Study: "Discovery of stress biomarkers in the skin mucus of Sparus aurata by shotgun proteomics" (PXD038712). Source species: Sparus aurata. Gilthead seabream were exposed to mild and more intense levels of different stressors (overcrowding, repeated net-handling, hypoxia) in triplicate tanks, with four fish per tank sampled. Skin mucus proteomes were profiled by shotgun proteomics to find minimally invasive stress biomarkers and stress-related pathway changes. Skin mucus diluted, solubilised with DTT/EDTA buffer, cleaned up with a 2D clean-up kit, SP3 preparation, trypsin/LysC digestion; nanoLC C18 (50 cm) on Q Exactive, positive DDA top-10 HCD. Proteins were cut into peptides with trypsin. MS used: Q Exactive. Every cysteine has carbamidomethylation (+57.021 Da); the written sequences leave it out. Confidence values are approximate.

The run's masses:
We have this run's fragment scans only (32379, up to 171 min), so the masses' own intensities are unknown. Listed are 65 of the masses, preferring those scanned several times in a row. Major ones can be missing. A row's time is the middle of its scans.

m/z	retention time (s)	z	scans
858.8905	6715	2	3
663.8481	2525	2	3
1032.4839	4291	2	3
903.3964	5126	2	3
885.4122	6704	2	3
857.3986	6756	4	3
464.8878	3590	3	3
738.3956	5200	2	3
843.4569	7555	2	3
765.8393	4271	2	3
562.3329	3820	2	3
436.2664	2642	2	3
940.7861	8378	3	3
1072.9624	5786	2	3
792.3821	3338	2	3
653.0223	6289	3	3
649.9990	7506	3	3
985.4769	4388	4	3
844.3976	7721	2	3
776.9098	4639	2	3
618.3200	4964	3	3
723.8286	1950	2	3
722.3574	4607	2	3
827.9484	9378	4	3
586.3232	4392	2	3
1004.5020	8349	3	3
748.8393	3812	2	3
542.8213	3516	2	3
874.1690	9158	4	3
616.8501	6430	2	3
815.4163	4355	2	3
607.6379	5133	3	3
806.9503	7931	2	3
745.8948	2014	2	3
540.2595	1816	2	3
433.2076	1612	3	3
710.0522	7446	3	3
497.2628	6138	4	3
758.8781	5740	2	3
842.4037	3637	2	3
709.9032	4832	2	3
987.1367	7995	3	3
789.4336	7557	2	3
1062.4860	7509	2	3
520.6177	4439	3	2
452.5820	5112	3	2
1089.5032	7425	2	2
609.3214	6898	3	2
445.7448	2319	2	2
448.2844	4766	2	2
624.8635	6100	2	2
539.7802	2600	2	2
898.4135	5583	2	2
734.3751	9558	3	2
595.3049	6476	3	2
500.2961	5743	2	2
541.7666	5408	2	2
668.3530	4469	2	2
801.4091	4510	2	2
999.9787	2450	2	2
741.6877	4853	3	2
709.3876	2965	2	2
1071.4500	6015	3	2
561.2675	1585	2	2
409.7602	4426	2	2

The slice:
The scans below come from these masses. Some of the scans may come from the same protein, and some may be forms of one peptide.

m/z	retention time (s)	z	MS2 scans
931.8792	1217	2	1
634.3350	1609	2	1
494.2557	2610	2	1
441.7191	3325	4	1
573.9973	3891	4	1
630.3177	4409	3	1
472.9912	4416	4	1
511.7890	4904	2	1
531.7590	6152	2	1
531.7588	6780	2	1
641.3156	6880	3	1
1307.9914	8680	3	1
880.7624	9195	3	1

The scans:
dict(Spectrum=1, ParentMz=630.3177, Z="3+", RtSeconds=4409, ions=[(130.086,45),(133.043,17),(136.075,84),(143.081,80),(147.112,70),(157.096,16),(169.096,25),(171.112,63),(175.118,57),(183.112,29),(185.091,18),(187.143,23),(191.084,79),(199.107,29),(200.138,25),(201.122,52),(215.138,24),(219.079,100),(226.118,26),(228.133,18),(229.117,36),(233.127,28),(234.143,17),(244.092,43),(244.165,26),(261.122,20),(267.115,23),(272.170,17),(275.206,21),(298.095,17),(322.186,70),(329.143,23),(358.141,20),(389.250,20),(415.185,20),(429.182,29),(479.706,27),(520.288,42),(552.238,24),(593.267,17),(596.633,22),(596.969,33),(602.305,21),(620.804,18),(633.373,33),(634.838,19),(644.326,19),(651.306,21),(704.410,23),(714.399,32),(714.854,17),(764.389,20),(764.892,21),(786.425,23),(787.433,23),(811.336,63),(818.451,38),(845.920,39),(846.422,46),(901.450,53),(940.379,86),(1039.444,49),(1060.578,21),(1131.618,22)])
Call: TPYVCHAELNAIMNKK (99%)
From: Deoxycytidylate deaminase (A0A671VX37)
Ion assignments:
m/z 130.09: y1-NH3
m/z 133.04: imm. C(cam)
m/z 136.08: imm. Y
m/z 147.11: y1
m/z 171.11: a2
m/z 199.11: b2
m/z 275.21: y2
m/z 389.25: y3
m/z 415.19: b7(2+)
m/z 479.71: b8(2+)
m/z 520.29: y4
m/z 593.27: b10(2+)
m/z 596.63: y15(3+)
m/z 596.97: y15(3+) iso1
m/z 633.37: y5
m/z 634.84: y11(2+)
m/z 704.41: y6
m/z 714.85: y12(2+)
m/z 764.39: y13(2+)
m/z 764.89: y13(2+) iso1
m/z 818.45: y7
m/z 845.92: y14(2+)
m/z 846.42: y14(2+) iso1
m/z 1060.58: y9
m/z 1131.62: y10

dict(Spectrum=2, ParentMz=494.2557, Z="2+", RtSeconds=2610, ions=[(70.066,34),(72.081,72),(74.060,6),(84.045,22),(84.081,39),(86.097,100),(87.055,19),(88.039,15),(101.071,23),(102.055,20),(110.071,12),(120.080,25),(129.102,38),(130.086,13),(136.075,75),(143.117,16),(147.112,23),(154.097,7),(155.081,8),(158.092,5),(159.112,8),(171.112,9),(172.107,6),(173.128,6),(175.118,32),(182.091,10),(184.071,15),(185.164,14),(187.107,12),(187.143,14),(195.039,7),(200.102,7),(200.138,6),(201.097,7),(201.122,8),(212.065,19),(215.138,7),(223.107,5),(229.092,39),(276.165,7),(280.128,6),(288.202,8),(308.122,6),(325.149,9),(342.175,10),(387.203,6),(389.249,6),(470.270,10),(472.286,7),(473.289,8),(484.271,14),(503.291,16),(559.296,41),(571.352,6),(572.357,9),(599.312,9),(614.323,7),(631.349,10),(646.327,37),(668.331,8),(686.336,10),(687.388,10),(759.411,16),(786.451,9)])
Call: NNLSPTWR (99%)
From: Copine-3 (CPNE1, A0A671YEM2)
Ion assignments:
m/z 70.07: imm. P
m/z 74.06: imm. T
m/z 86.10: imm. L/I
m/z 87.06: a1
m/z 158.09: y1-NH3
m/z 175.12: y1
m/z 201.10: a2
m/z 212.07: b2-NH3
m/z 229.09: b2
m/z 325.15: b3-NH3
m/z 342.18: b3
m/z 559.30: y4
m/z 646.33: y5
m/z 759.41: y6

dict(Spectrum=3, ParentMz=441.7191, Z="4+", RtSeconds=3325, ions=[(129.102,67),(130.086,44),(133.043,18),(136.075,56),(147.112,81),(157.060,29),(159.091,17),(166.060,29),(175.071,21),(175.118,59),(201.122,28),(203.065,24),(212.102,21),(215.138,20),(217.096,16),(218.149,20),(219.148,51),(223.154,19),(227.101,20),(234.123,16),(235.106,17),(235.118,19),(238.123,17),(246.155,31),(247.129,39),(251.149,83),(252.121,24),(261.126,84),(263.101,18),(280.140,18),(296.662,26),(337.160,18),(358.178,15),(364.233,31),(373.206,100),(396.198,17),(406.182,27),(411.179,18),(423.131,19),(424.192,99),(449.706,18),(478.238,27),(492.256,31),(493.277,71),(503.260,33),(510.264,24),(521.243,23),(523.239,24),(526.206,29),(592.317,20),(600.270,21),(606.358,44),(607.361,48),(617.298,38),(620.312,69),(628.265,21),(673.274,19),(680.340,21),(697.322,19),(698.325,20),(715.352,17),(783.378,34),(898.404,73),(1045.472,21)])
Call: AAHGSPVVFDCIHPEK (99%)
From: Copine-3 (CPNE1, A0A671YEM2)
Ion assignments:
m/z 129.10: y1-H2O
m/z 130.09: y1-NH3
m/z 133.04: imm. C(cam)
m/z 147.11: y1
m/z 252.12: b6-H2O(2+)
m/z 261.13: b6(2+)
m/z 280.14: b3
m/z 337.16: b4
m/z 373.21: y3
m/z 396.20: a5
m/z 406.18: b5-H2O
m/z 411.18: internal CIH
m/z 423.13: internal FDC
m/z 424.19: b5
m/z 449.71: y7(2+)
m/z 492.26: y4-H2O
m/z 510.26: y4
m/z 521.24: b6
m/z 523.24: y8(2+)
m/z 526.21: internal DCIH
m/z 592.32: a7
m/z 620.31: b7
m/z 783.38: y6
m/z 898.40: y7
m/z 1045.47: y8
Looks chimeric with: IHIELPNEQAR, 3+, precursor 440.57. Ions: y1 175.12, y2 246.16, b2 251.15, b3 364.23, b4 493.28, b5 606.36, y5 617.30

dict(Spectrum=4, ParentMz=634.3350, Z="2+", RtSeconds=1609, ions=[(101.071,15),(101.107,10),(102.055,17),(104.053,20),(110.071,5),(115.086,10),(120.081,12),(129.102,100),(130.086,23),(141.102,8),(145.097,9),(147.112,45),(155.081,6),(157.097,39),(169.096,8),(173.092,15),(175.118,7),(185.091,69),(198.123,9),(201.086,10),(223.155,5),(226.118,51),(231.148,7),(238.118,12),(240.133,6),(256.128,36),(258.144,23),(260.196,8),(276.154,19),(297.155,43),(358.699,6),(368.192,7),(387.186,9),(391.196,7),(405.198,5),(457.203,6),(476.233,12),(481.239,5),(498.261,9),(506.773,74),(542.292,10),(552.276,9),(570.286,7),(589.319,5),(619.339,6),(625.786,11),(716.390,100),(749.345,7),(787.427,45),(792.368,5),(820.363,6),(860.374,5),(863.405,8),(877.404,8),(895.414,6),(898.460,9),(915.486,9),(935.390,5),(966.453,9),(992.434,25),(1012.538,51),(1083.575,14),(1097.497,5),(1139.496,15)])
Call: SPAPQAPGGSSALK (99%)
From: Coiled-coil and C2 domain-containing protein 1B (CC2D1A, A0A671TIV2)
Ion assignments:
m/z 101.07: imm. Q
m/z 101.11: imm. K
m/z 129.10: y1-H2O
m/z 130.09: y1-NH3
m/z 141.10: internal PA-CO
m/z 147.11: y1
m/z 155.08: internal PG
m/z 157.10: a2
m/z 169.10: internal PA
m/z 185.09: b2
m/z 198.12: internal PQ-CO
m/z 226.12: internal PQ
m/z 238.12: b3-H2O
m/z 256.13: b3
m/z 260.20: y2
m/z 297.16: internal APQ
m/z 358.70: y8(2+)
m/z 368.19: internal APQA
m/z 457.20: internal PGGSSA
m/z 481.24: b5
m/z 498.26: y11-NH3(2+)
m/z 506.77: y11(2+)
m/z 542.29: y12(2+)
m/z 552.28: b6
m/z 619.34: y7
m/z 716.39: y8
m/z 787.43: y9
m/z 898.46: y10-NH3
m/z 915.49: y10
m/z 1012.54: y11
m/z 1083.58: y12

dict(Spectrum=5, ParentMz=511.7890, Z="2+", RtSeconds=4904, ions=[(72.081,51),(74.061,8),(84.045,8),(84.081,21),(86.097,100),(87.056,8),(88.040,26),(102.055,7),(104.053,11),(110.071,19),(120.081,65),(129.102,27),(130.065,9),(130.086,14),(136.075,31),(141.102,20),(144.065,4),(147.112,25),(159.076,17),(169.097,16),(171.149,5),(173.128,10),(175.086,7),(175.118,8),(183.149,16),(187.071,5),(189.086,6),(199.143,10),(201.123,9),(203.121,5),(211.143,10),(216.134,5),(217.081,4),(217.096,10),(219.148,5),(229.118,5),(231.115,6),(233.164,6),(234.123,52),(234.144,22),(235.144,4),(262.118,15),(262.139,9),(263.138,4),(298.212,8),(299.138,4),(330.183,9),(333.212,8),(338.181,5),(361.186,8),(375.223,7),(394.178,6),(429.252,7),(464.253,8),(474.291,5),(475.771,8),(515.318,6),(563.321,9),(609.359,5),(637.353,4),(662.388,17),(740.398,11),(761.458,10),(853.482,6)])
Call: NFVVVMVSK (99%)
From: UV excision repair protein RAD23 (RAD23A, A0A671XQR5)
Ion assignments:
m/z 72.08: imm. V
m/z 84.08: imm. K-NH3
m/z 87.06: a1
m/z 104.05: imm. M
m/z 120.08: imm. F
m/z 129.10: y1-H2O
m/z 130.09: y1-NH3
m/z 147.11: y1
m/z 216.13: y2-H2O
m/z 234.12: a2
m/z 234.14: y2
m/z 262.12: b2
m/z 298.21: internal VVV
m/z 330.18: internal VVM
m/z 333.21: y3
m/z 361.19: b3
m/z 429.25: internal VVVM
m/z 464.25: y4
m/z 563.32: y5
m/z 662.39: y6
m/z 761.46: y7

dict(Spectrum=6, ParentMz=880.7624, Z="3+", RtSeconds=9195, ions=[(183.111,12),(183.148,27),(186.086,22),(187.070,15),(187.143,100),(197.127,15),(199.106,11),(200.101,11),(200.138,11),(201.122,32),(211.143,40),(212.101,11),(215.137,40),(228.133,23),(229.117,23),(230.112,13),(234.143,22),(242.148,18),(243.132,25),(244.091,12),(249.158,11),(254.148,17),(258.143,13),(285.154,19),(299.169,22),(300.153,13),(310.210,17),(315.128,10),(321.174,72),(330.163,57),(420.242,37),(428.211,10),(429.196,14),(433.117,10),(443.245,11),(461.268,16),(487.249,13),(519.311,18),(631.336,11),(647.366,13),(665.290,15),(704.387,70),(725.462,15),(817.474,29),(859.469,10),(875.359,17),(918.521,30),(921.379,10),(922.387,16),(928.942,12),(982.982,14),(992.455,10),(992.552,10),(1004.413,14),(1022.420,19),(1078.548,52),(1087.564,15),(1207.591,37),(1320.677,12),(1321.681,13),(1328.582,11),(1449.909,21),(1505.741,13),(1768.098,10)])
Call: TIDLSDDDFLGQLECTLGQVVSSK (99%)
From: a variant or close relative of Copine-3 (CPNE1, A0A671YEM2)
Ion assignments:
m/z 183.11: internal LS-H2O
m/z 186.09: internal GQ
m/z 187.14: a2
m/z 197.13: b2-H2O
m/z 200.14: internal QV-CO
m/z 201.12: internal LS
m/z 215.14: b2
m/z 228.13: internal QV
m/z 229.12: internal ID
m/z 234.14: y2
m/z 242.15: internal QL
m/z 243.13: internal LE
m/z 285.15: internal GQV
m/z 299.17: internal LGQ
m/z 321.17: y3
m/z 330.16: b3
m/z 420.24: y4
m/z 428.21: internal GQLE
m/z 433.12: internal SDDD
m/z 443.25: b4
m/z 519.31: y5
m/z 647.37: y6
m/z 704.39: y7
m/z 817.47: y8
m/z 875.36: b8
m/z 918.52: y9
m/z 1004.41: b9-H2O
m/z 1022.42: b9
m/z 1078.55: y10
m/z 1207.59: y11
m/z 1320.68: y12
m/z 1321.68: y12 iso1
m/z 1505.74: y14

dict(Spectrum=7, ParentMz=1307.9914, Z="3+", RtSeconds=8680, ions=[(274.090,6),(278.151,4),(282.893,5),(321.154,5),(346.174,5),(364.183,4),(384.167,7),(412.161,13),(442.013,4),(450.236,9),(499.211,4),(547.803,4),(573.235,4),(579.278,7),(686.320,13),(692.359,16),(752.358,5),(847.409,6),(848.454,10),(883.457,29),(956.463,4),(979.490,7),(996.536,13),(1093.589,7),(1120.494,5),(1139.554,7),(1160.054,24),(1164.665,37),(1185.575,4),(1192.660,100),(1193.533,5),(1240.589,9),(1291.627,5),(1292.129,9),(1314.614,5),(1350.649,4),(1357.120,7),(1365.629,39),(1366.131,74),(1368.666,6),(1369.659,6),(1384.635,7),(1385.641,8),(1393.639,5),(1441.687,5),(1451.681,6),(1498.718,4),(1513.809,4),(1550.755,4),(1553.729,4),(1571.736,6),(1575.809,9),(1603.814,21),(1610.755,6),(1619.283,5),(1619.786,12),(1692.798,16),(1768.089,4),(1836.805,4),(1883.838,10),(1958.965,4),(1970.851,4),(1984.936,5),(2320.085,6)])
Call: AGRPVSLSDLPVPPGCPPLQGSEGGQQNFMGVLETAMK (90%)
From: Coiled-coil and C2 domain-containing protein 1B (CC2D1A, A0A671TIV2)
Ion assignments:
m/z 278.15: y2
m/z 412.16: internal PPGC
m/z 450.24: y4
m/z 579.28: y5
m/z 692.36: y6
m/z 848.45: y8
m/z 883.46: b9
m/z 979.49: y9
m/z 996.54: b10
m/z 1093.59: b11
m/z 1160.05: y22(2+)
m/z 1164.67: a12
m/z 1192.66: b12
m/z 1240.59: y11
m/z 1350.65: y12-H2O
m/z 1357.12: y26-NH3(2+)
m/z 1365.63: y26(2+)
m/z 1366.13: y26(2+) iso1
m/z 1368.67: y12
m/z 1369.66: y12 iso1
m/z 1553.73: y14
m/z 1603.81: b16
m/z 1610.76: y15
m/z 1883.84: y18

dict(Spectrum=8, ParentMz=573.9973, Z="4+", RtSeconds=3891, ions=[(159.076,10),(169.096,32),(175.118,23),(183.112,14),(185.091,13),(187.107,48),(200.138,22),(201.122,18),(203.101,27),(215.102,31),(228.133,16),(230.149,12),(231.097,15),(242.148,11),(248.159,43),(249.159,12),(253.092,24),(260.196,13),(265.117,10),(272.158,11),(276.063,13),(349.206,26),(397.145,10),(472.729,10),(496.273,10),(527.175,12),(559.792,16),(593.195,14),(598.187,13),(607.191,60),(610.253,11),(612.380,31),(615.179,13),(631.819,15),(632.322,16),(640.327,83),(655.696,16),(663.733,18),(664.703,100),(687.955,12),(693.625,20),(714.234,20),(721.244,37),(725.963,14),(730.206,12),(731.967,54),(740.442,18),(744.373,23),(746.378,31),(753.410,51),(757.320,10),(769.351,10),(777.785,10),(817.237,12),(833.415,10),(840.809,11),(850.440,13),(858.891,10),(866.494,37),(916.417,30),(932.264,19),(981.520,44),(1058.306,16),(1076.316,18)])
Call: VDCSDHDSDGSHDLIGSFTTK (99%)
From: Copine-3 (CPNE1, A0A671YEM2)
Ion assignments:
m/z 187.11: a2
m/z 215.10: b2
m/z 230.15: y2-H2O
m/z 248.16: y2
m/z 349.21: y3
m/z 397.15: internal DGSH
m/z 496.27: y4
m/z 559.79: y10(2+)
m/z 631.82: y12(2+)
m/z 632.32: y12(2+) iso1
m/z 640.33: y6
m/z 693.63: y19(3+)
m/z 714.23: b13(2+)
m/z 731.97: y20(3+)
m/z 753.41: y7
m/z 858.89: y16(2+)
m/z 866.49: y8
m/z 981.52: y9

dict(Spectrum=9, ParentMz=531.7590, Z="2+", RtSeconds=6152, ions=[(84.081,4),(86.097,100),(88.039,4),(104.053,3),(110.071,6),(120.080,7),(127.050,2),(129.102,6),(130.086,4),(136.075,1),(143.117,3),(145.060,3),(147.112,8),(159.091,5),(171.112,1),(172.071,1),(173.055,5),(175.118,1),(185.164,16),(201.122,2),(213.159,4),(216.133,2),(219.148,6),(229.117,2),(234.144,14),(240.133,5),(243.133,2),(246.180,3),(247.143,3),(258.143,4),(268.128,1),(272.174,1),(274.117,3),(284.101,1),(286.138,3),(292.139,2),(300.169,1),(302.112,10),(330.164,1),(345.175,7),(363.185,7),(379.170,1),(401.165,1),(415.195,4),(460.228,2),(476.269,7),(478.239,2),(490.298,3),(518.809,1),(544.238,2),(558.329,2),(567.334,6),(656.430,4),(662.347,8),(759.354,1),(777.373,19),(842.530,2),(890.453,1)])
Call: DGIDWLESK (99%)
From: Deoxycytidylate deaminase (A0A671VX37)
Ion assignments:
m/z 84.08: imm. K-NH3
m/z 86.10: imm. L/I
m/z 88.04: a1
m/z 129.10: y1-H2O
m/z 130.09: y1-NH3
m/z 143.12: internal GI-CO
m/z 145.06: a2
m/z 147.11: y1
m/z 159.09: imm. W
m/z 171.11: internal GI
m/z 173.06: b2
m/z 201.12: internal ID-CO
m/z 216.13: y2-H2O
m/z 229.12: internal ID
m/z 234.14: y2
m/z 243.13: internal LE
m/z 258.14: a3
m/z 268.13: b3-H2O
m/z 272.17: internal WL-CO
m/z 274.12: internal DW-CO
m/z 286.14: b3
m/z 300.17: internal WL
m/z 302.11: internal DW
m/z 330.16: internal LES
m/z 345.18: y3-H2O
m/z 363.19: y3
m/z 401.17: b4
m/z 415.20: internal IDW
m/z 476.27: y4
m/z 544.24: internal DWLE
m/z 662.35: y5
m/z 777.37: y6
m/z 890.45: y7

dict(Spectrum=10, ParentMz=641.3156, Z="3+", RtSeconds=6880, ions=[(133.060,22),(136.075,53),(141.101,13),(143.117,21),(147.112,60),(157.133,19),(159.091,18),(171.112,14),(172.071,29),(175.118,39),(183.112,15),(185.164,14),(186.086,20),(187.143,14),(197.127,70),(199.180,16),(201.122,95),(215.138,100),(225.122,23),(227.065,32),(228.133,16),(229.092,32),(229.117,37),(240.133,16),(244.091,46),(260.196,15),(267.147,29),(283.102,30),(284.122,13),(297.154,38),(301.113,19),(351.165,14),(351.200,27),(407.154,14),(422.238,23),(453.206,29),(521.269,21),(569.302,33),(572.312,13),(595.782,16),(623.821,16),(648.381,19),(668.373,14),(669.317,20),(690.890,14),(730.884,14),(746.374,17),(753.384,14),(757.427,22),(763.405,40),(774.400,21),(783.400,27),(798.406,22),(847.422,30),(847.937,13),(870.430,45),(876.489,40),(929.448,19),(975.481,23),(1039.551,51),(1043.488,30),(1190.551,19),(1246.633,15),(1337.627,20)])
Call: not identified

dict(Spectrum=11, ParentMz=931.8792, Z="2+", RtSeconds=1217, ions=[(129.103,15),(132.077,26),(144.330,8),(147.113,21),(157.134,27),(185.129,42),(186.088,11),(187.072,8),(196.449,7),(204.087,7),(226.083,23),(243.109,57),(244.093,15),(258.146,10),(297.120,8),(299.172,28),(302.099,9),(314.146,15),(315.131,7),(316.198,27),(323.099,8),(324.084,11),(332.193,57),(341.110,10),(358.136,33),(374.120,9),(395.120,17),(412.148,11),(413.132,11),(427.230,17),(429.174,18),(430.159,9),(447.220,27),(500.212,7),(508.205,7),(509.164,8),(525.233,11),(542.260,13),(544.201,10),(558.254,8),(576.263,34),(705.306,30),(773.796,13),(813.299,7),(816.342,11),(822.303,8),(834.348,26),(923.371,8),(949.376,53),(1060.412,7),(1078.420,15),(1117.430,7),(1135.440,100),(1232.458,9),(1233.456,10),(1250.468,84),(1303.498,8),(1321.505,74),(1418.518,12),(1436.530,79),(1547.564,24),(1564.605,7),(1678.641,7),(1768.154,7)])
Call: IANQDADGEDEEEDGQK (99%)
From: Coiled-coil and C2 domain-containing protein 1B (CC2D1A, A0A671TIV2)
Ion assignments:
m/z 129.10: y1-H2O
m/z 147.11: y1
m/z 157.13: a2
m/z 185.13: b2
m/z 186.09: internal AN
m/z 187.07: internal DA
m/z 243.11: internal NQ
m/z 244.09: internal QD
m/z 258.15: y2-NH3
m/z 299.17: b3
m/z 302.10: internal DAD
m/z 314.15: internal ANQ
m/z 315.13: internal QDA
m/z 332.19: y3
m/z 358.14: internal NQD
m/z 374.12: internal EDE
m/z 427.23: b4
m/z 429.17: internal ANQD
m/z 430.16: internal QDAD
m/z 447.22: y4
m/z 525.23: b5-NH3
m/z 542.26: b5
m/z 558.25: y5-H2O
m/z 576.26: y5
m/z 705.31: y6
m/z 773.80: y14-H2O(2+)
m/z 816.34: y7-H2O
m/z 834.35: y7
m/z 923.37: precursor-NH3(2+)
m/z 949.38: y8
m/z 1060.41: y9-H2O
m/z 1078.42: y9
m/z 1117.43: y10-H2O
m/z 1135.44: y10
m/z 1232.46: y11-H2O
m/z 1233.46: y11-H2O iso1
m/z 1250.47: y11
m/z 1303.50: y12-H2O
m/z 1321.51: y12
m/z 1418.52: y13-H2O
m/z 1436.53: y13
m/z 1547.56: y14-NH3
m/z 1678.64: y15

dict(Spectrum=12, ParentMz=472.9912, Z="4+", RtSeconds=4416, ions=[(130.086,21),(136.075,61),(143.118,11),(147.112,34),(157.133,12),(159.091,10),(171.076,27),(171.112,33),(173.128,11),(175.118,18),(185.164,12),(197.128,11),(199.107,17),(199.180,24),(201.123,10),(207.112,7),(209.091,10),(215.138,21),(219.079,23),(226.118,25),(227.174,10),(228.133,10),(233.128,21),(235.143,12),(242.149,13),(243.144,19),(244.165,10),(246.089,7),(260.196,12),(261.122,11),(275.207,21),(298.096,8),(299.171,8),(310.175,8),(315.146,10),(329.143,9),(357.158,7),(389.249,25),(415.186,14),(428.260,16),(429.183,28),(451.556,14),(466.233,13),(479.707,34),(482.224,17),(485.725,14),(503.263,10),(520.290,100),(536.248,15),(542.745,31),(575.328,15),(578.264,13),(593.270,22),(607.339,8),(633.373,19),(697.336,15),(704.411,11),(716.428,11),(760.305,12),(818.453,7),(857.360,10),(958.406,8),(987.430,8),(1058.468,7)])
Same neutral mass as scan 1, in a different charge state and at about the same time. Recurring here: that scan's b10(2+), y1, y2, y3, y4, y5, y6 and y7.
Call: TPYVCHAELNAIMNKK (99%)
From: Deoxycytidylate deaminase (A0A671VX37)
Ion assignments:
m/z 130.09: y1-NH3
m/z 136.08: imm. Y
m/z 147.11: y1
m/z 171.11: a2
m/z 199.11: b2
m/z 228.13: internal LN
m/z 233.13: internal PY-CO
m/z 243.14: internal NK
m/z 246.09: internal MN
m/z 261.12: internal PY
m/z 275.21: y2
m/z 298.10: internal CH
m/z 299.17: internal LNA
m/z 389.25: y3
m/z 415.19: b7(2+)
m/z 479.71: b8(2+)
m/z 503.26: y4-NH3
m/z 520.29: y4
m/z 536.25: b9(2+)
m/z 593.27: b10(2+)
m/z 633.37: y5
m/z 704.41: y6
m/z 818.45: y7
m/z 958.41: b8

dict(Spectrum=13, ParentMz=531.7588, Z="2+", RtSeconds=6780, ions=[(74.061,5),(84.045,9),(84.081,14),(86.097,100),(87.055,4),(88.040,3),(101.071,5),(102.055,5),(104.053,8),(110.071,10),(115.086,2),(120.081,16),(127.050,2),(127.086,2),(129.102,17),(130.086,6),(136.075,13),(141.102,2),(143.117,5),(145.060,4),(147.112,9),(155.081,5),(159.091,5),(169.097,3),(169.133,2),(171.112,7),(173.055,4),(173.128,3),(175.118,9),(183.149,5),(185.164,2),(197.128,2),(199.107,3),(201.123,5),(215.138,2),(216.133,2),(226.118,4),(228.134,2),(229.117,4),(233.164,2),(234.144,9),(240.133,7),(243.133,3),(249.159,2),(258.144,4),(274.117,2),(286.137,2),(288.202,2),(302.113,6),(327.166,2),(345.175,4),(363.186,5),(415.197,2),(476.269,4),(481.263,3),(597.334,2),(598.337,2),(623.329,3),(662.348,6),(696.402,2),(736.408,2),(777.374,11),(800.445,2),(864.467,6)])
The same precursor as scan 9, but 10 min later. Shared peaks include scan 9's b2, b3, y1, y2, y3, y4, y5 and y6.
Call: DGIDWLESK (99%)
From: Deoxycytidylate deaminase (A0A671VX37)
Ion assignments:
m/z 84.05: imm. E-H2O
m/z 84.08: imm. K-NH3
m/z 86.10: imm. L/I
m/z 88.04: a1
m/z 102.06: imm. E
m/z 129.10: y1-H2O
m/z 130.09: y1-NH3
m/z 143.12: internal GI-CO
m/z 145.06: a2
m/z 147.11: y1
m/z 159.09: imm. W
m/z 171.11: internal GI
m/z 173.06: b2
m/z 201.12: internal ID-CO
m/z 215.14: internal LE-CO
m/z 216.13: y2-H2O
m/z 229.12: internal ID
m/z 234.14: y2
m/z 243.13: internal LE
m/z 258.14: a3
m/z 274.12: internal DW-CO
m/z 286.14: b3
m/z 302.11: internal DW
m/z 345.18: y3-H2O
m/z 363.19: y3
m/z 415.20: internal IDW
m/z 476.27: y4
m/z 662.35: y5
m/z 777.37: y6

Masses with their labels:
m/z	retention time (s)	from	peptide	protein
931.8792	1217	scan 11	IANQDADGEDEEEDGQK	CC2D1A
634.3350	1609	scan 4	SPAPQAPGGSSALK	CC2D1A
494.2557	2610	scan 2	NNLSPTWR	CPNE1
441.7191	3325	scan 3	AAHGSPVVFDCIHPEK	CPNE1
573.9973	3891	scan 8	VDCSDHDSDGSHDLIGSFTTK	CPNE1
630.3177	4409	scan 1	TPYVCHAELNAIMNKK	Deoxycytidylate deaminase (A0A671VX37)
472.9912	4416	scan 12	TPYVCHAELNAIMNKK	Deoxycytidylate deaminase (A0A671VX37)
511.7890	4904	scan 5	NFVVVMVSK	RAD23A
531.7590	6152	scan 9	DGIDWLESK	Deoxycytidylate deaminase (A0A671VX37)
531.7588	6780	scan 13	DGIDWLESK	Deoxycytidylate deaminase (A0A671VX37)
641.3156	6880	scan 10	not assigned	-
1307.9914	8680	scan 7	AGRPVSLSDLPVPPGCPPLQGSEGGQQNFMGVLETAMK	CC2D1A
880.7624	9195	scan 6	TIDLSDDDFLGQLECTLGQVVSSK	a variant or close relative of CPNE1

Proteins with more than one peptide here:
- Scans 1, 9, 12 and 13: 2 peptides of Deoxycytidylate deaminase (A0A671VX37). These scans cover residues 73-97 of its 187 residues.
- Scans 2, 3, 6 and 8: 4 peptides of Copine-3 (CPNE1, A0A671YEM2) or of its close relatives.
- Scans 4, 7 and 11: 3 peptides of Coiled-coil and C2 domain-containing protein 1B (CC2D1A, A0A671TIV2). These scans cover residues 435-489 and 505-518 of its 995 residues.